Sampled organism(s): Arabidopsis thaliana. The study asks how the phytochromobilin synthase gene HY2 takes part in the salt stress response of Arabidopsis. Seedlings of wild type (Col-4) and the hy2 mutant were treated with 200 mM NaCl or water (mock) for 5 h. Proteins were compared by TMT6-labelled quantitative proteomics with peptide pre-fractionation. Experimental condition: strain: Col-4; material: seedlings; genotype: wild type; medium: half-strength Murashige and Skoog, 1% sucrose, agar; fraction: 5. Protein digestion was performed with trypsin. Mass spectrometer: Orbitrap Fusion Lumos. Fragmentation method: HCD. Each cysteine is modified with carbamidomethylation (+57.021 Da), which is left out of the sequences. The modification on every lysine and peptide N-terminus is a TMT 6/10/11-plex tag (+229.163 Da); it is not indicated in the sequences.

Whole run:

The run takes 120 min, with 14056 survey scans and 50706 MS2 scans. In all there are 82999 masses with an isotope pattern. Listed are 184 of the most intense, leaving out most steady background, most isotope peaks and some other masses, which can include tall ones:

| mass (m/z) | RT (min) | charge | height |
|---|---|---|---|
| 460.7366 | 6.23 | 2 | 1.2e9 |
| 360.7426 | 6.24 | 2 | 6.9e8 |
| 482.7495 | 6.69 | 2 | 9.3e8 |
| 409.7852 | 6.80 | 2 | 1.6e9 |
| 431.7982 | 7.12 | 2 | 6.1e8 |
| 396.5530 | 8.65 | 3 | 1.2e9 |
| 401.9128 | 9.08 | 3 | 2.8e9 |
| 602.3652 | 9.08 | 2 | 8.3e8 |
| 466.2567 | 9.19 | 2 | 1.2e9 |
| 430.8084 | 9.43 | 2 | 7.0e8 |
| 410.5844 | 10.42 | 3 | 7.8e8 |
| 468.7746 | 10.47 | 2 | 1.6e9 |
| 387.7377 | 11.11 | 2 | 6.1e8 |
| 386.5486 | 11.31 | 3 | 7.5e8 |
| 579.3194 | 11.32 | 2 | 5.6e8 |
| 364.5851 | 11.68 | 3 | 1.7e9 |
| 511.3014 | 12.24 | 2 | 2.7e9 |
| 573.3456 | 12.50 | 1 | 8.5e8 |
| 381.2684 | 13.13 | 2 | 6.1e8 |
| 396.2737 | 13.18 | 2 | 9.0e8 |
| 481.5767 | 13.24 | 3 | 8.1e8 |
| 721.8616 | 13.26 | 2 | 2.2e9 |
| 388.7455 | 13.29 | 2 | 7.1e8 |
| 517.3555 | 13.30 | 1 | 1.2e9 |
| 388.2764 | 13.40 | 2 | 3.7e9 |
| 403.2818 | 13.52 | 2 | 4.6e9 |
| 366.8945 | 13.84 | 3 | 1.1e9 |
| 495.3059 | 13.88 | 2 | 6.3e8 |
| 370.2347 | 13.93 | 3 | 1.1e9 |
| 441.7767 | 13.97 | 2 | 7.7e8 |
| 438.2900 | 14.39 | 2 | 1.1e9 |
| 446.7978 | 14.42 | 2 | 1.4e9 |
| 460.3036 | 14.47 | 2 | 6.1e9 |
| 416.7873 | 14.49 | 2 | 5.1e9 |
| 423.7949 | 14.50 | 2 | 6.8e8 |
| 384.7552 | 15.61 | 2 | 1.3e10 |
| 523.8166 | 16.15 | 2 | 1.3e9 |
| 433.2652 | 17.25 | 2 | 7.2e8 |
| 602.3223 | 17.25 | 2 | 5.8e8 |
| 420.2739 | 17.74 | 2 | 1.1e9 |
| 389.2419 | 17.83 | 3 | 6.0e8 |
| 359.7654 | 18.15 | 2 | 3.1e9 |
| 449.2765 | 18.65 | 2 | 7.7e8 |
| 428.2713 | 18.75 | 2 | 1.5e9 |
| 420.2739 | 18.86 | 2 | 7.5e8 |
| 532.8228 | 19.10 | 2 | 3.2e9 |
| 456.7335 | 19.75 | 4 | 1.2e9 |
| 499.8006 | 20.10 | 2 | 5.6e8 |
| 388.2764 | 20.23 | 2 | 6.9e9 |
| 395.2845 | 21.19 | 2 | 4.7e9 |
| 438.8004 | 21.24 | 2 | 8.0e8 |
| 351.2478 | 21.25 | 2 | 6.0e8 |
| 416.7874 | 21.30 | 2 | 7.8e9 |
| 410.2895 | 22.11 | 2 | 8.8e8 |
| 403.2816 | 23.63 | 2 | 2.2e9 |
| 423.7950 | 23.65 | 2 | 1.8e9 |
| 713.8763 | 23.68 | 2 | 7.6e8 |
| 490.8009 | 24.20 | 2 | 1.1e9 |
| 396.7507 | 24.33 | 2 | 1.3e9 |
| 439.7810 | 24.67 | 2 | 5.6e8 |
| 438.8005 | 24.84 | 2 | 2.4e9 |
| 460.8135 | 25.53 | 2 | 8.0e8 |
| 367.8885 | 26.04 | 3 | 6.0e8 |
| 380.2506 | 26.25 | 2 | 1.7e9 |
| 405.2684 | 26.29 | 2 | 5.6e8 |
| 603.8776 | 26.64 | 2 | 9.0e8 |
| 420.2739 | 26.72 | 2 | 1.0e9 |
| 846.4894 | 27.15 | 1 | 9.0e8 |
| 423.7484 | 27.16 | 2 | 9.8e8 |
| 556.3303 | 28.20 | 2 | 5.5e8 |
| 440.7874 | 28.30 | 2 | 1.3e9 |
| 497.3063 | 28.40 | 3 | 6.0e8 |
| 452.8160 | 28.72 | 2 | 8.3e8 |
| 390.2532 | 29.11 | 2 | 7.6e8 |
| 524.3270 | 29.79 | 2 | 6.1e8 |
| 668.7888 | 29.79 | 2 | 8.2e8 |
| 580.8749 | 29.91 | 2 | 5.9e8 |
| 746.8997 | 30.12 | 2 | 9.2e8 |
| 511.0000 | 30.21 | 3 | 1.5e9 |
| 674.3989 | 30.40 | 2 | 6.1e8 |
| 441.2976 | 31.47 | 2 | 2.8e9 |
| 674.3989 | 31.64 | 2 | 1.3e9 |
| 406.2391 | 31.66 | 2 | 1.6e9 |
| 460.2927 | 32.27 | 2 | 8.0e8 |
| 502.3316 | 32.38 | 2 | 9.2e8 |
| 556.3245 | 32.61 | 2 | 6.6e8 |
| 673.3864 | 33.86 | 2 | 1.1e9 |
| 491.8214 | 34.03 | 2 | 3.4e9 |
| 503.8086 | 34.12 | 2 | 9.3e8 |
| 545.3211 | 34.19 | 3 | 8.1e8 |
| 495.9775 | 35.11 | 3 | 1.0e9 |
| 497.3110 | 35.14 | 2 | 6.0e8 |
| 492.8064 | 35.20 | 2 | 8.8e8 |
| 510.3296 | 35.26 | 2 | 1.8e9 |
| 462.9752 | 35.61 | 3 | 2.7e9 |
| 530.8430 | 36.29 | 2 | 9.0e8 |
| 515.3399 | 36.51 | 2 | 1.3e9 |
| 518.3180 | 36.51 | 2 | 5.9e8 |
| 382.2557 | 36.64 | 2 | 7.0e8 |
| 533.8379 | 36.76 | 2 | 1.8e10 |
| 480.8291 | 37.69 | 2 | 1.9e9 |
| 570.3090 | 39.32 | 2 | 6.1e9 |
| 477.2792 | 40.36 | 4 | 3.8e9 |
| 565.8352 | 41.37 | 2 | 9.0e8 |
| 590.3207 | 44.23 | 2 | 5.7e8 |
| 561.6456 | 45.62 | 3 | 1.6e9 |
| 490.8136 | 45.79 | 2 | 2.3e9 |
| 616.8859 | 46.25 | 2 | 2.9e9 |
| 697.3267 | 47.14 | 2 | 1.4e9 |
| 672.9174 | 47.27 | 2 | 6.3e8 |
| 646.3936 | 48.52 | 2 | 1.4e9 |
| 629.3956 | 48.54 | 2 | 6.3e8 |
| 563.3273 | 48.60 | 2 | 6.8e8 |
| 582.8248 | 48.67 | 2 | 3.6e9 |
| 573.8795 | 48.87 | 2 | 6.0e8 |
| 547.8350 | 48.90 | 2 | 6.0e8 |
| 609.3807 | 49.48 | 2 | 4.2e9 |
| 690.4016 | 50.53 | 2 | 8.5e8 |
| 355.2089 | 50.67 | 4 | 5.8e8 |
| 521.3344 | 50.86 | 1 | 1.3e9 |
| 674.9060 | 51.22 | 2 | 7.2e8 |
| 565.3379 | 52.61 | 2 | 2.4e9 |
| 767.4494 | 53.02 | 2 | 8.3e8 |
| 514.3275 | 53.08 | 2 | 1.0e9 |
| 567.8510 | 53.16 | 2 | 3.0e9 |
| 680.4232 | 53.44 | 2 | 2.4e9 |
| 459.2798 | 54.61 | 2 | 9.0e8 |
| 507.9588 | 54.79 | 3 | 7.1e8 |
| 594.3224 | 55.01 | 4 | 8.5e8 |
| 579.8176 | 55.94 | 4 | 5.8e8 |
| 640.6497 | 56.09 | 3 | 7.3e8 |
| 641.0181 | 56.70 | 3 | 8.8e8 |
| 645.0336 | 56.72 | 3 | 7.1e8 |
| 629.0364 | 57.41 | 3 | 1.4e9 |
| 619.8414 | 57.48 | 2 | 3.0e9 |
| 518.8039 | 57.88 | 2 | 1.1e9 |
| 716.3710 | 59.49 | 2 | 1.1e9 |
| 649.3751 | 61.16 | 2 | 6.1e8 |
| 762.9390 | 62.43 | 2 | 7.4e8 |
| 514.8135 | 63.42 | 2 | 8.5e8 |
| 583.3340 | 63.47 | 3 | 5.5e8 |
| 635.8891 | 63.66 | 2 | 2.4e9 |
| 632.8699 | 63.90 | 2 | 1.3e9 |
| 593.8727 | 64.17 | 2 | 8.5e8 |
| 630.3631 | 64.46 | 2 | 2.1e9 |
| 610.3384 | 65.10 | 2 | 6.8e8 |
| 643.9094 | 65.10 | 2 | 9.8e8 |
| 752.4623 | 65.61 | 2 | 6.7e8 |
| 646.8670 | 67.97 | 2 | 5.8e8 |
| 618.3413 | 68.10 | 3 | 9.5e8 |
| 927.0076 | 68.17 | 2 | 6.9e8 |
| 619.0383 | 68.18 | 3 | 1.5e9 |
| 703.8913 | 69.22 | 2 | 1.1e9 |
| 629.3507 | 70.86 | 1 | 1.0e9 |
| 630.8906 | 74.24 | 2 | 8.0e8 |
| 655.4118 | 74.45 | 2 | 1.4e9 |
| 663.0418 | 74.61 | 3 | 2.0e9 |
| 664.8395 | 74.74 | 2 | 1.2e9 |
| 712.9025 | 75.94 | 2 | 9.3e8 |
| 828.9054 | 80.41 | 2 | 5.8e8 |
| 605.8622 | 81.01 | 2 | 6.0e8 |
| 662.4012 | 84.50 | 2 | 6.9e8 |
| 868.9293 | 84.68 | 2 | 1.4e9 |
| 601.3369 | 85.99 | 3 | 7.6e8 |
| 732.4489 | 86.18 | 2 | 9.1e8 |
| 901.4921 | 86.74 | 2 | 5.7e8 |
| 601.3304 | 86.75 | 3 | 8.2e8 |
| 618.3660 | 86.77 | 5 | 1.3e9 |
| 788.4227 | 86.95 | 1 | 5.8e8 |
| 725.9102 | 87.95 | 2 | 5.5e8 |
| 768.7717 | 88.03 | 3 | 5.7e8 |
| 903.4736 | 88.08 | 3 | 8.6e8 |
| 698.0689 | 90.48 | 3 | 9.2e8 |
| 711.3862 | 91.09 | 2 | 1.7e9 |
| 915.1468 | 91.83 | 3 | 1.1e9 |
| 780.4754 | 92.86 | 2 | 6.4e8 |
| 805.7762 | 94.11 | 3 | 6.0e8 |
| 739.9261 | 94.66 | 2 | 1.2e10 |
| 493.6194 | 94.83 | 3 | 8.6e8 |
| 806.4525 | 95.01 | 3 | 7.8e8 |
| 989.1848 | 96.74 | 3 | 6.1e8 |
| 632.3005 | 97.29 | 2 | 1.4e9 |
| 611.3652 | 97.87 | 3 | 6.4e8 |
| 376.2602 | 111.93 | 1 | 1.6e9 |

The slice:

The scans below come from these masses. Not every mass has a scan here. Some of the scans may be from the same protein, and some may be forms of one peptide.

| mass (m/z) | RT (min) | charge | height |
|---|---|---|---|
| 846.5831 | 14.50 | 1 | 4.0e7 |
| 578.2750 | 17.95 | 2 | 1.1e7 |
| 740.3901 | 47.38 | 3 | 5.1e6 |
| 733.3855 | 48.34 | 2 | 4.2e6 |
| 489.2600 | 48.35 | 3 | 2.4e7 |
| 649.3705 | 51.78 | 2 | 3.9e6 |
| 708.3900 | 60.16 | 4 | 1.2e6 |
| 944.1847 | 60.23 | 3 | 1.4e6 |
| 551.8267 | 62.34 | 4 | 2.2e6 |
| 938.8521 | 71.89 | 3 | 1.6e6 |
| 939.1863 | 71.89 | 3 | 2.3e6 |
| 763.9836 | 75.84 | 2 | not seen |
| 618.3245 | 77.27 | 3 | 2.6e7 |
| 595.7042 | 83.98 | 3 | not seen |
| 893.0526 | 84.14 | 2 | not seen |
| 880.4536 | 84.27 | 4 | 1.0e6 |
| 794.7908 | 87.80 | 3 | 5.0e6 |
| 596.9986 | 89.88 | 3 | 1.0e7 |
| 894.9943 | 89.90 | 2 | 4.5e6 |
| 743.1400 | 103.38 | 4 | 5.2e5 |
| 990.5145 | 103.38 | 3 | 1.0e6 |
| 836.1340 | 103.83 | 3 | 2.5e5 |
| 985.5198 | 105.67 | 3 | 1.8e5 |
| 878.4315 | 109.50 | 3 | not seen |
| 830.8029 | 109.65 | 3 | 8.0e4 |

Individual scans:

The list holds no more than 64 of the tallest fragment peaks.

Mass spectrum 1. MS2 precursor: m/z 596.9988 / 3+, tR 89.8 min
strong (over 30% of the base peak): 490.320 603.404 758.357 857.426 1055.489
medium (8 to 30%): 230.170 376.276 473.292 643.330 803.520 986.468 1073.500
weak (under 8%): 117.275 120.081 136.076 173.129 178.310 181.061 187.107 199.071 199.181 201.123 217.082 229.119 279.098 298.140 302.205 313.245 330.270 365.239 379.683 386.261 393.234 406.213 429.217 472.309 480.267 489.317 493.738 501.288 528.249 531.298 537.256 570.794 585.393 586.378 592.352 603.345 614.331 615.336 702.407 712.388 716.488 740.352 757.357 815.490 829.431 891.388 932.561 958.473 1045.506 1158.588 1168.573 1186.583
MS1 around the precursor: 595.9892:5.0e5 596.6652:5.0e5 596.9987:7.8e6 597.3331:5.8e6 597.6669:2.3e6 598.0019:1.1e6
Ranking:
1. YSYDVESLINK 99%
Ions assigned: 136.08 = Imm-Y | 173.13 = internal SL-CO | 199.07 = internal ES-H2O | 201.12 = internal SL | 217.08 = internal ES | 229.12 = internal VE | 230.17 = tag ion | 279.10 = internal YD | 302.21 = y(3)++ | 365.24 = a(1) | 376.28 = y(1) | 393.23 = b(1) | 472.31 = y(2)-H2O | 473.29 = y(2)-NH3 | 480.27 = b(2) | 490.32 = y(2) | 585.39 = y(3)-H2O | 586.38 = y(3)-NH3 | 603.40 = y(3) | 615.34 = a(3) | 643.33 = b(3) | 716.49 = y(4) | 740.35 = b(4)-H2O | 758.36 = b(4) | 803.52 = y(5) | 829.43 = a(5) | 857.43 = b(5) | 932.56 = y(6) | 958.47 = a(6) | 986.47 = b(6) | 1045.51 = a(7) | 1055.49 = b(7)-H2O | 1073.50 = b(7) | 1158.59 = a(8) | 1168.57 = b(8)-H2O | 1186.58 = b(8)

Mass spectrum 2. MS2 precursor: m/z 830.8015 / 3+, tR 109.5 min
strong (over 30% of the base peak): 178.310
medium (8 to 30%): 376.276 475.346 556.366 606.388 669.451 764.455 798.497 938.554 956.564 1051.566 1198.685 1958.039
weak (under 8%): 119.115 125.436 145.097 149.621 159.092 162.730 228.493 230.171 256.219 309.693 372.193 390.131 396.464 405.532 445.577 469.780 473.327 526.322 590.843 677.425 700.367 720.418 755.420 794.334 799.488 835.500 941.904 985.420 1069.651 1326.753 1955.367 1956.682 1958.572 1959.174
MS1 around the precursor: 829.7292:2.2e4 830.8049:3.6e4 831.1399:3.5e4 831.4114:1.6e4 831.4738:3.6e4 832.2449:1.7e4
Ranking:
1. NIVLEGTLEQISEASAMVK 99%
Ions assigned: 230.17 = tag ion | 376.28 = y(1) | 475.35 = y(2) | 556.37 = b(3) | 606.39 = y(3) | 669.45 = b(4) | 677.43 = y(4) | 764.46 = y(5) | 798.50 = b(5) | 835.50 = y(6) | 938.55 = b(7)-H2O | 956.56 = b(7) | 1051.57 = y(8) | 1069.65 = b(8) | 1198.69 = b(9) | 1326.75 = b(10)

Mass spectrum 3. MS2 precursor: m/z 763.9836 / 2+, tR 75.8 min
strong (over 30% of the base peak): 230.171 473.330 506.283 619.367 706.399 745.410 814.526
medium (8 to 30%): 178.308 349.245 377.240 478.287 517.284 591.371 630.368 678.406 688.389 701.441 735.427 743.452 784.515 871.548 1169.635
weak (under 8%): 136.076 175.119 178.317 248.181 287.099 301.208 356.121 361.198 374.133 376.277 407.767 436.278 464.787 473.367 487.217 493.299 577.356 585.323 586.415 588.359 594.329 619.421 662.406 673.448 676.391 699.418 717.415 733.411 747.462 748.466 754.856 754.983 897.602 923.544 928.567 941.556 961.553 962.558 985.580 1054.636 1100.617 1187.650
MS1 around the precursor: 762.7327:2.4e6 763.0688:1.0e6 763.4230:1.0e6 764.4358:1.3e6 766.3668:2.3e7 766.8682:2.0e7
Ranking:
1. ASEILPTIPK 99%
Ions assigned: 230.17 = tag ion | 301.21 = b(1) | 376.28 = y(1) | 473.33 = y(2) | 517.28 = b(3) | 586.42 = y(3) | 630.37 = b(4) | 743.45 = b(5) | 754.98 = precursor-H2O++ | 784.52 = y(5) | 897.60 = y(6) | 923.54 = b(7)-H2O | 941.56 = b(7) | 1054.64 = b(8)

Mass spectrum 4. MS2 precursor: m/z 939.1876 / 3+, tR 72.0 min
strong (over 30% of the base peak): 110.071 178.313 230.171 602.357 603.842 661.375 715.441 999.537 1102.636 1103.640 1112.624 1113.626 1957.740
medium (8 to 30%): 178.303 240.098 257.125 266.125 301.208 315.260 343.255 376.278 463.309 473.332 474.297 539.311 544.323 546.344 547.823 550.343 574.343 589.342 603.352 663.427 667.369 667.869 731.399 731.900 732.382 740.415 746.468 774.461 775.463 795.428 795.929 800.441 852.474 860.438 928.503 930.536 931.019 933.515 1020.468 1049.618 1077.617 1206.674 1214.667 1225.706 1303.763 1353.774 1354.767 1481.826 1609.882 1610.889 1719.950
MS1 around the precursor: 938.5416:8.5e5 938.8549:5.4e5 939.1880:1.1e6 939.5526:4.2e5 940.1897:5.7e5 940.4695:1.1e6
Ranking:
1. LMQLPQHQQQQLLAQQQQQLR with an M+1 precursor 99%
Ions assigned: 110.07 = Imm-H | 230.17 = tag ion | 315.26 = a(1) | 343.26 = b(1) | 474.30 = b(2) | 539.31 = b(7)++ | 544.32 = y(4) | 602.36 = b(3) | 667.37 = b(9)++ | 667.87 = b(9)++ iso1 | 715.44 = b(4) | 731.40 = b(10)++ | 731.90 = b(10)++ iso1 | 795.43 = b(11)++ | 795.93 = b(11)++ iso1 | 800.44 = y(6) | 928.50 = y(7) | 999.54 = y(8) | 1049.62 = a(7) | 1077.62 = b(7) | 1112.62 = y(9) | 1113.63 = y(9) iso1 | 1225.71 = y(10) | 1353.77 = y(11) | 1354.77 = y(11) iso1 | 1481.83 = y(12) | 1609.88 = y(13) | 1610.89 = y(13) iso1

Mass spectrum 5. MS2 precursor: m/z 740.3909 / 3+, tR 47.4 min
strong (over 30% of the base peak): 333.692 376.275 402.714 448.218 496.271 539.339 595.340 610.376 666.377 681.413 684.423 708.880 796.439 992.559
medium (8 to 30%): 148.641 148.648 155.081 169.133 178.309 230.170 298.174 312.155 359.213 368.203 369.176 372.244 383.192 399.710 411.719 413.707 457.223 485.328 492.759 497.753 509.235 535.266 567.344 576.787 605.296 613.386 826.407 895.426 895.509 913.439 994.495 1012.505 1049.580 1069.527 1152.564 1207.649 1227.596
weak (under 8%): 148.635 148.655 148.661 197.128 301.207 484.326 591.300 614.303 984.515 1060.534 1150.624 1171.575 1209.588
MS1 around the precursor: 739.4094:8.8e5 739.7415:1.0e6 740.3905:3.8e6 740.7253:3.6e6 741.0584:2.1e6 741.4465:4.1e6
Ranking:
1. EHVACSVGTGPVDAAYK 99%
Ions assigned: 155.08 = internal GP | 169.13 = internal PV-CO | 197.13 = internal PV | 230.17 = tag ion | 298.17 = b(3)++ | 312.16 = internal PVD | 333.69 = b(4)++ | 359.21 = b(1) | 369.18 = internal GPVD | 376.28 = y(1) | 383.19 = internal PVDA | 413.71 = b(5)++ | 448.22 = b(6)-H2O++ | 457.22 = b(6)++ | 496.27 = b(2) | 497.75 = b(7)-H2O++ | 535.27 = b(8)++ | 539.34 = y(2) | 567.34 = a(3) | 576.79 = b(9)-H2O++ | 595.34 = b(3) | 605.30 = b(10)-H2O++ | 610.38 = y(3) | 614.30 = b(10)++ | 666.38 = b(4) | 681.41 = y(4) | 796.44 = y(5) | 826.41 = b(5) | 895.43 = b(6)-H2O | 895.51 = y(6) | 913.44 = b(6) | 984.52 = a(7) | 992.56 = y(7) | 994.50 = b(7)-H2O | 1012.51 = b(7) | 1049.58 = y(8) | 1069.53 = b(8) | 1150.62 = y(9) | 1152.56 = b(9)-H2O | 1207.65 = y(10) | 1209.59 = b(10)-H2O | 1227.60 = b(10)

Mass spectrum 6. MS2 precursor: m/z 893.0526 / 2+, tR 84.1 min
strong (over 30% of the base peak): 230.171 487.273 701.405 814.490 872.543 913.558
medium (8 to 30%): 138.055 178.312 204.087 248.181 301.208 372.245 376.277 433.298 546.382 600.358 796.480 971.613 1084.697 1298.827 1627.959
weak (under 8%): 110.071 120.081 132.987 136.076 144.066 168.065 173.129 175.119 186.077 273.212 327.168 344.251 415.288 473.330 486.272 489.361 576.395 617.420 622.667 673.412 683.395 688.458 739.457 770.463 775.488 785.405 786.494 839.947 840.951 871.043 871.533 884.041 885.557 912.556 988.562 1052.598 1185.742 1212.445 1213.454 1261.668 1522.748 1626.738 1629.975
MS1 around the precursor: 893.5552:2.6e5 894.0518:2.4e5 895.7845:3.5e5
Ranking:
1. AADLTLVPSAAIGK 99%
Ions assigned: 230.17 = tag ion | 273.21 = a(1) | 301.21 = b(1) | 327.17 = internal PSAA | 344.25 = a(2) | 372.25 = b(2) | 376.28 = y(1) | 415.29 = y(2)-H2O | 433.30 = y(2) | 487.27 = b(3) | 546.38 = y(3) | 600.36 = b(4) | 617.42 = y(4) | 673.41 = a(5) | 683.40 = b(5)-H2O | 688.46 = y(5) | 701.41 = b(5) | 775.49 = y(6) | 786.49 = a(6) | 796.48 = b(6)-H2O | 814.49 = b(6) | 872.54 = y(7) | 884.04 = precursor-H2O++ | 885.56 = a(7) | 913.56 = b(7) | 971.61 = y(8) | 1084.70 = y(9) | 1185.74 = y(10) | 1298.83 = y(11)

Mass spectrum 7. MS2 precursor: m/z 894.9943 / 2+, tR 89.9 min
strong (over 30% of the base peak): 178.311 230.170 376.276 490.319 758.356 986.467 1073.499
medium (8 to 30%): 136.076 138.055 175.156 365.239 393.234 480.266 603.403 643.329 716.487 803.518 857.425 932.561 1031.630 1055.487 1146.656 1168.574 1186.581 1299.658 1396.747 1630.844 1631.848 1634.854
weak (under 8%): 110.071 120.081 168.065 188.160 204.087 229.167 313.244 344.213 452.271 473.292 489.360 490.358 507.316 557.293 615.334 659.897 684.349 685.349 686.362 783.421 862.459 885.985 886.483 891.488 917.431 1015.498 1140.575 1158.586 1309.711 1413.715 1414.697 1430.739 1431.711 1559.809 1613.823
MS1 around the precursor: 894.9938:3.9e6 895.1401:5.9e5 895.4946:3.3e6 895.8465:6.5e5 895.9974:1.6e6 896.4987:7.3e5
Same neutral mass as scan 1, at another charge and at about the same time. The peaks in common include scan 1's b(7), b(8), y(1), y(2), y(3), y(4), y(5) and y(6).
Ranking:
1. YSYDVESLINK 99%
Ions assigned: 136.08 = Imm-Y | 230.17 = tag ion | 365.24 = a(1) | 376.28 = y(1) | 393.23 = b(1) | 452.27 = a(2) | 473.29 = y(2)-NH3 | 480.27 = b(2) | 490.32 = y(2) | 507.32 = y(7)-H2O++ | 603.40 = y(3) | 615.33 = a(3) | 643.33 = b(3) | 716.49 = y(4) | 758.36 = b(4) | 803.52 = y(5) | 857.43 = b(5) | 885.99 = precursor-H2O++ | 886.48 = precursor-NH3++ | 932.56 = y(6) | 986.47 = b(6) | 1031.63 = y(7) | 1055.49 = b(7)-H2O | 1073.50 = b(7) | 1146.66 = y(8) | 1158.59 = a(8) | 1168.57 = b(8)-H2O | 1186.58 = b(8) | 1299.66 = b(9) | 1309.71 = y(9) | 1396.75 = y(10) | 1413.72 = b(10)

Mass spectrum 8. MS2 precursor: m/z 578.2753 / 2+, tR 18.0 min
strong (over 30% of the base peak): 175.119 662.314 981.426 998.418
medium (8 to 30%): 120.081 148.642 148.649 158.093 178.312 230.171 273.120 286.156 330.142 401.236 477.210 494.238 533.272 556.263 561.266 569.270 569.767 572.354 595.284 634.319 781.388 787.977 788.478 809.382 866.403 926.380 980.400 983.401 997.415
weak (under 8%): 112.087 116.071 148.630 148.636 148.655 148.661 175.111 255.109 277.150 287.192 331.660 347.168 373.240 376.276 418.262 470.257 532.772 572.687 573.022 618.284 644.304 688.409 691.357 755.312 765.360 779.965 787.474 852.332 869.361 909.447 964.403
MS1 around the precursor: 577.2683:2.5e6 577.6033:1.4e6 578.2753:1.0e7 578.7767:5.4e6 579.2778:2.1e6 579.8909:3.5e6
Ranking:
1. GNCTFGDR 99%
Ions assigned: 112.09 = Imm-R-NH3 | 120.08 = Imm-F | 158.09 = y(1)-NH3 | 175.12 = y(1) | 230.17 = tag ion | 273.12 = y(2)-NH3 | 287.19 = b(1) | 330.14 = y(3)-NH3 | 347.17 = y(3) | 373.24 = a(2) | 401.24 = b(2) | 477.21 = y(4)-NH3 | 494.24 = y(4) | 533.27 = a(3) | 561.27 = b(3) | 569.27 = precursor-H2O++ | 569.77 = precursor-NH3++ | 595.28 = y(5) | 634.32 = a(4) | 644.30 = b(4)-H2O | 662.31 = b(4) | 755.31 = y(6) | 781.39 = a(5) | 809.38 = b(5) | 852.33 = y(7)-NH3 | 866.40 = b(6) | 869.36 = y(7) | 964.40 = b(7)-NH3 | 981.43 = b(7)

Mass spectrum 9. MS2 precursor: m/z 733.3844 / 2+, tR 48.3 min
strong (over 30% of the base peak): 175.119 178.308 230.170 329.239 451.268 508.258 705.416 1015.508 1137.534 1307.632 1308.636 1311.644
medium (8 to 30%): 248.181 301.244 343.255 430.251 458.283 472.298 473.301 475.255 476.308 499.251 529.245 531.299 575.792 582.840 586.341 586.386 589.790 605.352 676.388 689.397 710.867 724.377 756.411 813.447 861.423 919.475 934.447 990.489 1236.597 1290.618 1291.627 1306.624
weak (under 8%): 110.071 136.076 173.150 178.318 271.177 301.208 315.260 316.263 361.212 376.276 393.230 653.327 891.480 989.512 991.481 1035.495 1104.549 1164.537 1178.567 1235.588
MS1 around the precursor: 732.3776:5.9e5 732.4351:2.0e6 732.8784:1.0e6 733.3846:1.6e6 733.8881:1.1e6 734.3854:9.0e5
Ranking:
1. VFEAHSDYIR 99%
Ions assigned: 110.07 = Imm-H | 136.08 = Imm-Y | 175.12 = y(1) | 230.17 = tag ion | 271.18 = y(2)-NH3 | 301.24 = a(1) | 329.24 = b(1) | 451.27 = y(3) | 476.31 = b(2) | 499.25 = b(7)-H2O++ | 508.26 = b(7)++ | 589.79 = b(8)++ | 605.35 = b(3) | 653.33 = y(5) | 676.39 = b(4) | 724.38 = precursor-H2O++ | 813.45 = b(5) | 861.42 = y(7) | 1015.51 = b(7) | 1137.53 = y(9) | 1178.57 = b(8)

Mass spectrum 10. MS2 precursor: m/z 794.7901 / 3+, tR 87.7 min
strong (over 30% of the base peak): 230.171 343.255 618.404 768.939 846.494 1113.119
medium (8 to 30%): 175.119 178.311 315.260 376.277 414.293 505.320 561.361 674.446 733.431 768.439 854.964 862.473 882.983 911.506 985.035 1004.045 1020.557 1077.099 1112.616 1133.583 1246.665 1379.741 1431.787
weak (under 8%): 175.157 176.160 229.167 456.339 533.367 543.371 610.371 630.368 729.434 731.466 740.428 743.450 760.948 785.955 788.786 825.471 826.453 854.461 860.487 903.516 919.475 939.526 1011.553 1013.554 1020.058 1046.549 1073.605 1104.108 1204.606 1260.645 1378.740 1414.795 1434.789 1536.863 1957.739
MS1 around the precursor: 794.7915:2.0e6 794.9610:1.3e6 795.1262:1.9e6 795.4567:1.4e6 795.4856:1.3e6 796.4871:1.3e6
Ranking:
1. IAFIGDGPYKEDLEK 99%
Ions assigned: 230.17 = tag ion | 315.26 = a(1) | 343.26 = b(1) | 376.28 = y(1) | 414.29 = b(2) | 505.32 = y(2) | 533.37 = a(3) | 561.36 = b(3) | 610.37 = y(6)++ | 618.40 = y(3) | 674.45 = b(4) | 731.47 = b(5) | 733.43 = y(4) | 740.43 = y(8)++ | 760.95 = b(10)++ | 768.94 = y(9)++ | 788.79 = precursor-H2O+++ | 825.47 = b(11)++ | 826.45 = y(10)++ | 846.49 = b(6) | 854.96 = y(11)++ | 862.47 = y(5) | 882.98 = b(12)++ | 903.52 = b(7) | 911.51 = y(12)++ | 939.53 = b(13)++ | 985.04 = y(13)++ | 1004.05 = b(14)++ | 1011.55 = y(14)-H2O++ | 1020.56 = y(14)++ | 1536.86 = y(9)
Probably co-isolated: LLSGESGISLIDR, 2+, precursor 794.96. Ions: 175.12 = y(1) | 456.34 = b(2) | 543.37 = b(3) | 729.43 = b(5) | 860.49 = y(8) | 1046.55 = y(10) | 1073.61 = b(9) | 1133.58 = y(11) | 1246.67 = y(12) | 1414.80 = b(12)

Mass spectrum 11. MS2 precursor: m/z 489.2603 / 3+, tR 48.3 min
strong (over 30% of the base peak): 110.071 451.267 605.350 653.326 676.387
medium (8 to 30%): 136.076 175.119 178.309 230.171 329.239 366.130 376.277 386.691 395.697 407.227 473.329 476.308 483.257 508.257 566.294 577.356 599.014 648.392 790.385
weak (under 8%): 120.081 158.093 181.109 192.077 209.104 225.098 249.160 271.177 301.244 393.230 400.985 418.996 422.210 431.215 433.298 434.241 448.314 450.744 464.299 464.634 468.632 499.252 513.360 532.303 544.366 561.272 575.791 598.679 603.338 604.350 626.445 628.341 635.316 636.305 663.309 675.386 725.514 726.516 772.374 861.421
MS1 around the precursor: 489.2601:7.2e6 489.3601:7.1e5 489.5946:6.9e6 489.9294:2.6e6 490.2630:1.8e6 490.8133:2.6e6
The same neutral mass as scan 9, in a different charge state and at about the same time. The peaks in common include scan 9's b(2), b(3), b(4), b(7)++, y(1), y(3), y(5) and y(7).
Ranking:
1. VFEAHSDYIR 99%
Ions assigned: 110.07 = Imm-H | 120.08 = Imm-F | 136.08 = Imm-Y | 158.09 = y(1)-NH3 | 175.12 = y(1) | 181.11 = internal AH-CO | 209.10 = internal AH | 225.10 = internal HS | 230.17 = tag ion | 271.18 = y(2)-NH3 | 301.24 = a(1) | 329.24 = b(1) | 366.13 = internal SDY | 386.69 = y(6)-H2O++ | 395.70 = y(6)++ | 407.23 = b(5)++ | 422.21 = y(7)-H2O++ | 431.22 = y(7)++ | 434.24 = y(3)-NH3 | 448.31 = a(2) | 450.74 = b(6)++ | 451.27 = y(3) | 476.31 = b(2) | 483.26 = precursor-H2O+++ | 499.25 = b(7)-H2O++ | 508.26 = b(7)++ | 566.29 = y(4) | 577.36 = a(3) | 605.35 = b(3) | 635.32 = y(5)-H2O | 636.31 = y(5)-NH3 | 648.39 = a(4) | 653.33 = y(5) | 676.39 = b(4) | 772.37 = y(6)-H2O | 790.39 = y(6) | 861.42 = y(7)

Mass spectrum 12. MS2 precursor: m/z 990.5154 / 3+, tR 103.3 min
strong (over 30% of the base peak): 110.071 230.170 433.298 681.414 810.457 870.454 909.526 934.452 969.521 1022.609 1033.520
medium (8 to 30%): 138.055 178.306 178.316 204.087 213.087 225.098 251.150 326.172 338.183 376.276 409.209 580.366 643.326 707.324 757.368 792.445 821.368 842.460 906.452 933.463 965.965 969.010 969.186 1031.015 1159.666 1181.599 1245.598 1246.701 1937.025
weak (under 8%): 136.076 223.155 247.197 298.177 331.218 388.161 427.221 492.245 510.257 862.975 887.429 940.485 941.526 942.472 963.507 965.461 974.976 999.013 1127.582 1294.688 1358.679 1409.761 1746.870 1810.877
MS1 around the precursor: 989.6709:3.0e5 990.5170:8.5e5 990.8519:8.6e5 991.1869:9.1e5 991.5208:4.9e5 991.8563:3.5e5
Ranking:
1. TM[Oxidation]NDGGIVPDLTTYSHLVETFGK 99%
Ions assigned: 110.07 = Imm-H | 136.08 = Imm-Y | 213.09 = internal PD | 223.16 = internal HL-CO | 225.10 = internal SH | 230.17 = tag ion | 251.15 = internal HL | 326.17 = internal PDL | 331.22 = b(1) | 338.18 = internal SHL | 376.28 = y(1) | 388.16 = internal YSH | 427.22 = internal PDLT | 433.30 = y(2) | 580.37 = y(3) | 643.33 = b(4)-CH4SO | 681.41 = y(4) | 707.32 = b(4) | 757.37 = b(6)-CH4SO | 792.45 = y(5)-H2O | 810.46 = y(5) | 821.37 = b(6) | 862.98 = y(13)++ | 870.45 = b(7)-CH4SO | 906.45 = a(7) | 909.53 = y(6) | 934.45 = b(7) | 965.46 = b(16)-H2O++ | 965.97 = b(16)-NH3++ | 969.01 = y(15)++ | 969.19 = precursor-CH4SO+++ | 969.52 = b(8)-CH4SO | 1022.61 = y(7) | 1031.02 = b(17)++ | 1033.52 = b(8) | 1159.67 = y(8) | 1181.60 = b(10)-CH4SO | 1245.60 = b(10) | 1246.70 = y(9) | 1294.69 = b(11)-CH4SO | 1358.68 = b(11) | 1409.76 = y(10) | 1746.87 = b(15)-CH4SO | 1810.88 = b(15) | 1937.03 = y(15)

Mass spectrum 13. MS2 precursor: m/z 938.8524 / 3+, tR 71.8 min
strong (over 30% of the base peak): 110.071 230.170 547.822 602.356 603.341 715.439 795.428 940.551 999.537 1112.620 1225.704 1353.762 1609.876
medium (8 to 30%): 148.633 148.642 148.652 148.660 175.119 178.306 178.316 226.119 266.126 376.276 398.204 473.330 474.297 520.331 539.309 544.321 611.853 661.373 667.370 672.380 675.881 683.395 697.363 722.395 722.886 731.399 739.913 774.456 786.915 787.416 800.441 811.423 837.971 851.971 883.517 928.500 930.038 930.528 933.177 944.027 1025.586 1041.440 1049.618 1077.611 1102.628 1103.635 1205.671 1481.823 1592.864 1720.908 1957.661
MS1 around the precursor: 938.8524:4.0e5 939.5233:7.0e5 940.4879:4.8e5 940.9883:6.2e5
Ranking:
1. LMQLPQHQQQQLLAQQQQQLR 99%
Ions assigned: 110.07 = Imm-H | 175.12 = y(1) | 226.12 = internal PQ | 230.17 = tag ion | 266.13 = internal QH | 474.30 = b(2) | 539.31 = b(7)++ | 544.32 = y(4) | 602.36 = b(3) | 603.34 = b(8)++ | 667.37 = b(9)++ | 672.38 = y(5) | 715.44 = b(4) | 722.40 = b(10)-H2O++ | 722.89 = b(10)-NH3++ | 731.40 = b(10)++ | 786.92 = b(11)-NH3++ | 787.42 = b(11)-NH3++ iso1 | 795.43 = b(11)++ | 800.44 = y(6) | 851.97 = b(12)++ | 928.50 = y(7) | 933.18 = precursor-NH3+++ | 940.55 = b(6) | 944.03 = b(14)++ | 999.54 = y(8) | 1049.62 = a(7) | 1077.61 = b(7) | 1112.62 = y(9) | 1205.67 = b(8) | 1225.70 = y(10) | 1353.76 = y(11) | 1481.82 = y(12) | 1592.86 = y(13)-NH3 | 1609.88 = y(13) | 1720.91 = y(14)-NH3
Probably co-isolated: FM[Oxidation]CQGGDFTAGNGTGGESIYGSK, 3+, precursor 939.11. Ions: 376.28 = y(1) | 520.33 = y(3) | 683.40 = y(4) | 883.52 = y(6) | 1041.44 = b(7)

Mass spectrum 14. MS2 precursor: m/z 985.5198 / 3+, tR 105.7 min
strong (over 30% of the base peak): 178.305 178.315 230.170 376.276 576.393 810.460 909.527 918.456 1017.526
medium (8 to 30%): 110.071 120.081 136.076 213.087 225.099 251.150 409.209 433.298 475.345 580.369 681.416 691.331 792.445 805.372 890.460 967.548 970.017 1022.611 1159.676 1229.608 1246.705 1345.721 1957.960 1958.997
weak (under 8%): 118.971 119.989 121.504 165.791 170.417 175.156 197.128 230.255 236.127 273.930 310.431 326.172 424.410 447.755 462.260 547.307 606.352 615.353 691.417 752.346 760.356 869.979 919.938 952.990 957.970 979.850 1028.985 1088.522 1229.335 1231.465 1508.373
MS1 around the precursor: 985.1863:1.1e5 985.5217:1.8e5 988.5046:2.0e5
Ranking:
1. TMNDGGIVPDLTTYSHLVETFGK with an M+1 precursor 99%
Ions assigned: 110.07 = Imm-H | 120.08 = Imm-F | 136.08 = Imm-Y | 197.13 = internal VP | 213.09 = internal PD | 225.10 = internal SH | 230.17 = tag ion | 251.15 = internal HL | 326.17 = internal PDL | 376.28 = y(1) | 433.30 = y(2) | 462.26 = b(2) | 580.37 = y(3) | 681.42 = y(4) | 691.33 = b(4) | 792.45 = y(5)-H2O | 805.37 = b(6) | 810.46 = y(5) | 890.46 = a(7) | 909.53 = y(6) | 918.46 = b(7) | 957.97 = b(16)-NH3++ | 1017.53 = b(8) | 1022.61 = y(7) | 1159.68 = y(8) | 1229.61 = b(10) | 1246.71 = y(9)

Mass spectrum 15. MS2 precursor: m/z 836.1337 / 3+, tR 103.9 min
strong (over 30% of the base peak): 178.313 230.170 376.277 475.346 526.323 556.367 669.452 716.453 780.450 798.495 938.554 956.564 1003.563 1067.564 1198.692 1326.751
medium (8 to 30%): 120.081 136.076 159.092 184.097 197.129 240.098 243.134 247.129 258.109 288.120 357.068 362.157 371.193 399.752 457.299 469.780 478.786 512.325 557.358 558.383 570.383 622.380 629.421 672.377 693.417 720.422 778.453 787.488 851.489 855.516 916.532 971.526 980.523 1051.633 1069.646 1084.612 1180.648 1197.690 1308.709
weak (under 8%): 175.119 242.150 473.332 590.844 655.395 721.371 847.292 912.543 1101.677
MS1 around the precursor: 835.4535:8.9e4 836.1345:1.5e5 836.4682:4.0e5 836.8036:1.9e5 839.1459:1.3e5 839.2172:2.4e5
Compared with scan 2, the neutral mass is about 16.00 Da heavier. The peaks in common include scan 2's b(4), b(5), b(7), b(8), b(9), b(10), y(1) and y(2). Moved by the same mass: that scan's y(3) to 622.38, y(4) to 693.42, y(5) to 780.45, y(6) to 851.49, y(8) to 1067.56.
Ranking:
1. NIVLEGTLEQISEASAM[Oxidation]VK 99%
Ions assigned: 230.17 = tag ion | 240.10 = internal EQ-H2O | 242.15 = internal QI | 243.13 = internal LE | 258.11 = internal EQ | 288.12 = internal EGT | 371.19 = internal LEQ | 376.28 = y(1) | 457.30 = b(2) | 475.35 = y(2) | 556.37 = b(3) | 558.38 = y(3)-CH4SO | 622.38 = y(3) | 629.42 = y(4)-CH4SO | 669.45 = b(4) | 693.42 = y(4) | 716.45 = y(5)-CH4SO | 780.45 = y(5) | 787.49 = y(6)-CH4SO | 798.50 = b(5) | 851.49 = y(6) | 855.52 = b(6) | 916.53 = y(7)-CH4SO | 938.55 = b(7)-H2O | 956.56 = b(7) | 980.52 = y(7) | 1003.56 = y(8)-CH4SO | 1051.63 = b(8)-H2O | 1067.56 = y(8) | 1069.65 = b(8) | 1180.65 = y(9) | 1198.69 = b(9) | 1308.71 = y(10) | 1326.75 = b(10)

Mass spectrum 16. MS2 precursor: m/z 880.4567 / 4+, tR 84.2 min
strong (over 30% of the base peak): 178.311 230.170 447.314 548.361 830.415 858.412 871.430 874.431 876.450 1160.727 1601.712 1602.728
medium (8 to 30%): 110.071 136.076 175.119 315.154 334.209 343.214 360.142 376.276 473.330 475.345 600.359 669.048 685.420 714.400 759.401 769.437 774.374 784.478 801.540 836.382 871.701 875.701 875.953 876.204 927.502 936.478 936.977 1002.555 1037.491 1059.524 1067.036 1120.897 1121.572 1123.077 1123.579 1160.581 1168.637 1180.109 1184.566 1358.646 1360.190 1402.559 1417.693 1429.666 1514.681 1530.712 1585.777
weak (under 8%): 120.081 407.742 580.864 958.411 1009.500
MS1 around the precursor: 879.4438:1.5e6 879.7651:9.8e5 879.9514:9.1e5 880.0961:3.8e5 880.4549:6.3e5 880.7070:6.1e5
Ranking:
1. GVNCVDYFTGGDKPYLITGSDDHTAK with an M+1 precursor 99%
Ions assigned: 110.07 = Imm-H | 120.08 = Imm-F | 136.08 = Imm-Y | 230.17 = tag ion | 334.21 = y(4)-H2O++ | 343.21 = y(4)++ | 376.28 = y(1) | 447.31 = y(2) | 548.36 = y(3) | 685.42 = y(4) | 759.40 = b(5) | 874.43 = b(6) | 875.70 = precursor-H2O++++ | 875.95 = precursor-NH3++++ | 876.20 = precursor-NH3++++ iso1 | 876.45 = precursor-NH3++++ iso2 | 936.48 = b(13)++ | 936.98 = b(13)++ iso1 | 1002.56 = y(14)++ | 1009.50 = a(7) | 1037.49 = b(7) | 1059.52 = y(8) | 1123.08 = b(16)++ | 1123.58 = b(16)++ iso1 | 1160.58 = y(9) | 1184.57 = b(8) | 1514.68 = b(12)

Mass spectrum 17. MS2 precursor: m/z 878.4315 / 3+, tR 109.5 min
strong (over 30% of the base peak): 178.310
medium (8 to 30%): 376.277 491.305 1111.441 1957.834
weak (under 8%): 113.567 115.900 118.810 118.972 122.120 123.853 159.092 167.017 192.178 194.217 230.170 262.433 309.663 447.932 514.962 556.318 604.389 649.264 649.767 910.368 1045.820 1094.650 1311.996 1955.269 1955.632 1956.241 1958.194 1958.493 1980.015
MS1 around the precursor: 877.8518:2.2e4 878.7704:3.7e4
Ranking:
1. GDYDDDSNWQIVEYVLDK with an M+1 precursor 80%
2. GDYDDDSNWQ[Deamidated]IVEYVLDK 5%
Deamidation and a 13C precursor both add about 1 Da.
Ions assigned under the best match: 159.09 = Imm-W | 230.17 = tag ion | 376.28 = y(1) | 491.31 = y(2) | 604.39 = y(3) | 910.37 = b(6) | 1111.44 = b(8)

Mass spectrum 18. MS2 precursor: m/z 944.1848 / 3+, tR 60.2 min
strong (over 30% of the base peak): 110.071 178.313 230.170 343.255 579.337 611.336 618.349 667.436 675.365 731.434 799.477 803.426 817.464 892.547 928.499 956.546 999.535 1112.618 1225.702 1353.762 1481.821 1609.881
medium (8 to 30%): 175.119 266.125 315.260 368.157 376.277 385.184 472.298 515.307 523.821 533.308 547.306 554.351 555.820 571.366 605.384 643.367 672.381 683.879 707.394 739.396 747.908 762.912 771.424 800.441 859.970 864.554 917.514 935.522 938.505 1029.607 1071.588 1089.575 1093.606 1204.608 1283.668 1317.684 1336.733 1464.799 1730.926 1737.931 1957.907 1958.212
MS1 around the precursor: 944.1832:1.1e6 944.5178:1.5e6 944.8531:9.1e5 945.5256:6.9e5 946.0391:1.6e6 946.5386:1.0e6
Relative to scan 13, this peptide measures about 16.00 Da heavier. Recurring here: that scan's y(6), y(7), y(8), y(9), y(10), y(11), y(12) and y(13). Shifted by that mass, divided by the ion's charge: scan 13's b(3) to 618.35, b(4) to 731.43, b(6) to 956.55, b(7) to 1093.61, b(7)++ to 547.31.
Ranking:
1. LM[Oxidation]QLPQHQQQQLLAQQQQQLR 99%
Ions assigned: 110.07 = Imm-H | 175.12 = y(1) | 230.17 = tag ion | 266.13 = internal QH | 315.26 = a(1) | 343.26 = b(1) | 385.18 = internal QQQ | 547.31 = b(7)++ | 554.35 = b(3)-CH4SO | 611.34 = b(8)++ | 618.35 = b(3) | 667.44 = b(4)-CH4SO | 672.38 = y(5) | 675.37 = b(9)++ | 731.43 = b(4) | 739.40 = b(10)++ | 800.44 = y(6) | 803.43 = b(11)++ | 859.97 = b(12)++ | 892.55 = b(6)-CH4SO | 928.50 = y(7) | 938.51 = precursor-NH3+++ | 956.55 = b(6) | 999.54 = y(8) | 1029.61 = b(7)-CH4SO | 1093.61 = b(7) | 1112.62 = y(9) | 1225.70 = y(10) | 1336.73 = y(11)-NH3 | 1353.76 = y(11) | 1464.80 = y(12)-NH3 | 1481.82 = y(12) | 1609.88 = y(13) | 1737.93 = y(14)
Probably co-isolated: IEVIDASNPDQTK, 2+, precursor 944.52. Ions: 376.28 = y(1) | 472.30 = b(2) | 571.37 = b(3) | 605.38 = y(3) | 799.48 = b(5) | 817.46 = y(5) | 1071.59 = b(8) | 1089.58 = y(8) | 1204.61 = y(9) | 1283.67 = b(10) | 1317.68 = y(10)

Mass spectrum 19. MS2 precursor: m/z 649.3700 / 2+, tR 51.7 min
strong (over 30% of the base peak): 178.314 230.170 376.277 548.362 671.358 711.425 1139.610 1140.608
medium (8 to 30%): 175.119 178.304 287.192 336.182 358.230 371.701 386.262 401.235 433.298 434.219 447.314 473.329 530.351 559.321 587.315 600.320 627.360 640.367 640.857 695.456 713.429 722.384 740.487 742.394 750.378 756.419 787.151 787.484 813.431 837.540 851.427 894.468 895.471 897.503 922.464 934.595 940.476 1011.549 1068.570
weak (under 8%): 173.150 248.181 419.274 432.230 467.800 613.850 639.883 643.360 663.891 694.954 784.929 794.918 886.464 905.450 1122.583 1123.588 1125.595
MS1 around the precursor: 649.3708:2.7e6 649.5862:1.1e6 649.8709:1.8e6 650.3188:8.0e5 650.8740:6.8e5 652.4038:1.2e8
Ranking:
1. GNWYTAK 99%
Ions assigned: 230.17 = tag ion | 287.19 = b(1) | 376.28 = y(1) | 401.24 = b(2) | 447.31 = y(2) | 530.35 = y(3)-H2O | 548.36 = y(3) | 559.32 = a(3) | 587.32 = b(3) | 640.37 = precursor-H2O++ | 640.86 = precursor-NH3++ | 711.43 = y(4) | 722.38 = a(4) | 750.38 = b(4) | 851.43 = b(5) | 894.47 = a(6) | 897.50 = y(5) | 922.46 = b(6) | 1011.55 = y(6)
Probably co-isolated: DSPAAAAAPDGATATKPKPPPIGPK, 5+, precursor 649.39. Ions: 432.23 = b(2) | 473.33 = y(2) | 600.32 = b(4) | 671.36 = b(5) | 740.49 = y(5) | 742.39 = b(6) | 813.43 = b(7) | 837.54 = y(6) | 934.60 = y(7)

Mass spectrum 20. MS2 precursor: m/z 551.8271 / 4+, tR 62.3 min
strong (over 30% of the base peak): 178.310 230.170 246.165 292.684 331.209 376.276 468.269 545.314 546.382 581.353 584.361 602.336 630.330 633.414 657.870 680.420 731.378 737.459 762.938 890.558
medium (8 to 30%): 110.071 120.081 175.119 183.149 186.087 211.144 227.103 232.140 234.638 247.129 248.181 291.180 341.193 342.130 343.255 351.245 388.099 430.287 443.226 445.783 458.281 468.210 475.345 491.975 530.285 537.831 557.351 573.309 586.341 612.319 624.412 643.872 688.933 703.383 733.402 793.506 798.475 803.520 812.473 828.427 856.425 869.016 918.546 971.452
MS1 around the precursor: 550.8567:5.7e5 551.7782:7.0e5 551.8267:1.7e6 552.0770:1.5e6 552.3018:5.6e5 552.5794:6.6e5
Ranking:
1. LSN[Deamidated]GEPEKPLVIHVGR 99%
Ions assigned: 110.07 = Imm-H | 175.12 = y(1) | 183.15 = internal PL-CO | 211.14 = internal PL | 227.10 = internal EP | 230.17 = tag ion | 232.14 = y(2) | 234.64 = y(4)++ | 291.18 = y(5)++ | 331.21 = y(3) | 343.26 = b(1) | 430.29 = b(2) | 445.78 = y(8)++ | 468.27 = y(4) | 491.98 = y(11)+++ | 545.31 = b(3) | 581.35 = y(5) | 584.36 = internal PEK | 602.34 = b(4) | 624.41 = y(9)++ | 657.87 = b(8)++ | 680.42 = y(6) | 688.93 = y(10)++ | 703.38 = a(5) | 731.38 = b(5) | 737.46 = y(11)++ | 762.94 = b(10)++ | 793.51 = y(7) | 812.47 = b(11)++ | 828.43 = b(6) | 869.02 = b(12)++ | 890.56 = y(8)

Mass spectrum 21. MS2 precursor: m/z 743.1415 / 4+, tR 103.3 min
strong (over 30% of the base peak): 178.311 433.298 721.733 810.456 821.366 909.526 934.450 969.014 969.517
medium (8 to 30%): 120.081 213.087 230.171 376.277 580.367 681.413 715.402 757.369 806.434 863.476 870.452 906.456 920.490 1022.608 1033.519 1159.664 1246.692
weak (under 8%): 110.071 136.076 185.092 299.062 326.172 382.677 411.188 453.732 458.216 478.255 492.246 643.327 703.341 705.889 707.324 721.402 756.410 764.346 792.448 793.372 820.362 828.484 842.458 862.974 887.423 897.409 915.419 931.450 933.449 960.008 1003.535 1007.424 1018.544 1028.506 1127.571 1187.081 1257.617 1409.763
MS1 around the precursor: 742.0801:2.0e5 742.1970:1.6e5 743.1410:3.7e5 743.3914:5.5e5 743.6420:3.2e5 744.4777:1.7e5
Same neutral mass as scan 12, at another charge and at about the same time. The peaks in common include that scan's y(5), y(6), y(7), y(8), y(9), y(10), y(13)++ and y(15)++.
Ranking:
1. TM[Oxidation]NDGGIVPDLTTYSHLVETFGK 99%
Ions assigned: 110.07 = Imm-H | 120.08 = Imm-F | 136.08 = Imm-Y | 185.09 = internal PD-CO | 213.09 = internal PD | 230.17 = tag ion | 326.17 = internal PDL | 376.28 = y(1) | 433.30 = y(2) | 478.26 = b(2) | 580.37 = y(3) | 643.33 = b(4)-CH4SO | 681.41 = y(4) | 707.32 = b(4) | 757.37 = b(6)-CH4SO | 764.35 = b(5) | 792.45 = y(5)-H2O | 793.37 = a(6) | 806.43 = y(12)++ | 810.46 = y(5) | 821.37 = b(6) | 862.97 = y(13)++ | 863.48 = y(13)++ iso1 | 870.45 = b(7)-CH4SO | 906.46 = a(7) | 909.53 = y(6) | 920.49 = y(14)++ | 934.45 = b(7) | 960.01 = y(15)-H2O++ | 969.01 = y(15)++ | 969.52 = b(8)-CH4SO | 1018.54 = y(16)++ | 1022.61 = y(7) | 1033.52 = b(8) | 1159.66 = y(8) | 1187.08 = b(20)-NH3++ | 1246.69 = y(9) | 1409.76 = y(10)

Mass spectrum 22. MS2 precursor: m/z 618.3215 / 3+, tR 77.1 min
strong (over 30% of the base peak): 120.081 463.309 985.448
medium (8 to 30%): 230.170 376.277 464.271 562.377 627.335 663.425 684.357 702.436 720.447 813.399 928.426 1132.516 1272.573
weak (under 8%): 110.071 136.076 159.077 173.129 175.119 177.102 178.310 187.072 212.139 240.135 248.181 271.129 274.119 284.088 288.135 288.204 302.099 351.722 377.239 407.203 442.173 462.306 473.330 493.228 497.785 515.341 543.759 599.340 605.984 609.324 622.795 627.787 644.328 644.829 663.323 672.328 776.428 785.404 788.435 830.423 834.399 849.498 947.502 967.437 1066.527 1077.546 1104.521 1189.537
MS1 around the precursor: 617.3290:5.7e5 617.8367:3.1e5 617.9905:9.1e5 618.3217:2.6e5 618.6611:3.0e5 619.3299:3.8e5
Ranking: unidentified
Part of the spectrum fits: FSYGEDGFGTVSK, 3+, precursor 617.99. Ions: 376.28 = y(1) | 463.31 = y(2) | 464.27 = b(2) | 562.38 = y(3) | 627.34 = b(3) | 663.43 = y(4) | 684.36 = b(4) | 720.45 = y(5) | 813.40 = b(5) | 928.43 = b(6) | 985.45 = b(7) | 1132.52 = b(8) | 1189.54 = b(9)

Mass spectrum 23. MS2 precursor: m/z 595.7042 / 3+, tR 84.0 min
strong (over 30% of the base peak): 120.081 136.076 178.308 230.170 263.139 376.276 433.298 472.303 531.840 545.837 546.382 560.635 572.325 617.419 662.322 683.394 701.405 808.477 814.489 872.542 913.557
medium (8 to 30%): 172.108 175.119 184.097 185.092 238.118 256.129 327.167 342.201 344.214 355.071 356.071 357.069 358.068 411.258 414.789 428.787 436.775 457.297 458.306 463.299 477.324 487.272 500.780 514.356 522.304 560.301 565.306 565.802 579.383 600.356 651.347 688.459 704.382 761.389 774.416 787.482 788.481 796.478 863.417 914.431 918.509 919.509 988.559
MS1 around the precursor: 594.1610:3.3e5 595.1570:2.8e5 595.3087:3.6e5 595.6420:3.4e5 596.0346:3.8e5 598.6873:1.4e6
The same neutral mass as scan 6, in a different charge state and at about the same time. Recurring here: that scan's b(6), b(7), y(1), y(2), y(3), y(4), y(5) and y(7).
Ranking:
1. AADLTLVPSAAIGK 99%
Ions assigned: 230.17 = tag ion | 238.12 = internal PSA-H2O | 256.13 = internal PSA | 327.17 = internal PSAA | 376.28 = y(1) | 411.26 = internal TLVP | 433.30 = y(2) | 436.78 = y(7)++ | 487.27 = b(3) | 546.38 = y(3) | 600.36 = b(4) | 617.42 = y(4) | 683.39 = b(5)-H2O | 688.46 = y(5) | 701.41 = b(5) | 796.48 = b(6)-H2O | 814.49 = b(6) | 872.54 = y(7) | 913.56 = b(7)

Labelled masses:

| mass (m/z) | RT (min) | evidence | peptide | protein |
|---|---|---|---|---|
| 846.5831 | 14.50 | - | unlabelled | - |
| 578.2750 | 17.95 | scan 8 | GNCTFGDR | At3g12130 |
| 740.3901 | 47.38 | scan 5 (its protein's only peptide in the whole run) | EHVACSVGTGPVDAAYK | IPMS2 (rests on one peptide) |
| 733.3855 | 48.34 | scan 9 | VFEAHSDYIR | At1g52360 (or a close relative) |
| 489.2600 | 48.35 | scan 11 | VFEAHSDYIR | At1g52360 (or a close relative) |
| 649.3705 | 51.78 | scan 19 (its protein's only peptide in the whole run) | GNWYTAK | hypothetical protein (A0A7G2E5U3) (rests on one peptide) |
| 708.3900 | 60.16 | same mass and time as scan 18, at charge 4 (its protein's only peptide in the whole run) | LM[Oxidation]QLPQHQQQQLLAQQQQQLR | MED8 (rests on one peptide) |
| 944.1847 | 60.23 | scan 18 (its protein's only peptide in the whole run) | LM[Oxidation]QLPQHQQQQLLAQQQQQLR | MED8 (rests on one peptide) |
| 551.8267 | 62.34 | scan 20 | LSN[Deamidated]GEPEKPLVIHVGR | SQD2 |
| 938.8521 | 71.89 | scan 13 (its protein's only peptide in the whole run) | LMQLPQHQQQQLLAQQQQQLR | MED8 (rests on one peptide) |
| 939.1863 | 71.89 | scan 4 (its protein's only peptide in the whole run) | LMQLPQHQQQQLLAQQQQQLR with an M+1 precursor | MED8 (rests on one peptide) |
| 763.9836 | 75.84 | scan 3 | ASEILPTIPK | At1g52360 |
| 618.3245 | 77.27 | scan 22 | unlabelled | - |
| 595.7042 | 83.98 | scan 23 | AADLTLVPSAAIGK | SQD2 |
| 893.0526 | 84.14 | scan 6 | AADLTLVPSAAIGK | SQD2 |
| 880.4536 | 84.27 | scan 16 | GVNCVDYFTGGDKPYLITGSDDHTAK with an M+1 precursor | At1g52360 (or a close relative) |
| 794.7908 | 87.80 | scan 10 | IAFIGDGPYKEDLEK | SQD2 |
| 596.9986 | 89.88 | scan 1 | YSYDVESLINK | PTAC2 |
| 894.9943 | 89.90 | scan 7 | YSYDVESLINK | PTAC2 |
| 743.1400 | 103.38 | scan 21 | TM[Oxidation]NDGGIVPDLTTYSHLVETFGK | PTAC2 |
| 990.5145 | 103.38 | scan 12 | TM[Oxidation]NDGGIVPDLTTYSHLVETFGK | PTAC2 |
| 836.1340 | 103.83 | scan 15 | NIVLEGTLEQISEASAM[Oxidation]VK | At3g12130 |
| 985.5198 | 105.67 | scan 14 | TMNDGGIVPDLTTYSHLVETFGK with an M+1 precursor | PTAC2 |
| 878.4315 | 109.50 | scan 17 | GDYDDDSNWQIVEYVLDK with an M+1 precursor (uncertain) | PTAC2 |
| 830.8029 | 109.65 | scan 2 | NIVLEGTLEQISEASAMVK | At3g12130 |

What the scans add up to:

- Scans 1, 7, 12, 14, 17 and 21: 3 peptides of Pentatricopeptide repeat-containing protein At1g74850, chloroplastic (PTAC2, Q9S7Q2). These scans cover residues 72-82, 272-294 and 641-658 of its 862 residues.
- Scans 2, 8 and 15: 2 peptides of Zinc finger CCCH domain-containing protein 36 (At3g12130, Q9C7C3). These scans cover residues 160-178 and 225-232 of its 248 residues.
- Scans 3, 9, 11 and 16: 3 peptides of Coatomer subunit beta'-2 (At1g52360, Q9C827). These scans cover residues 94-103, 187-212 and 607-616 of its 926 residues. 2 of the peptides could also come from a close relative.
- Scans 6, 10, 20 and 23: 3 peptides of Sulfoquinovosyl transferase SQD2 (SQD2, Q8S4F6). These scans cover residues 250-263, 301-316 and 338-352 of its 510 residues.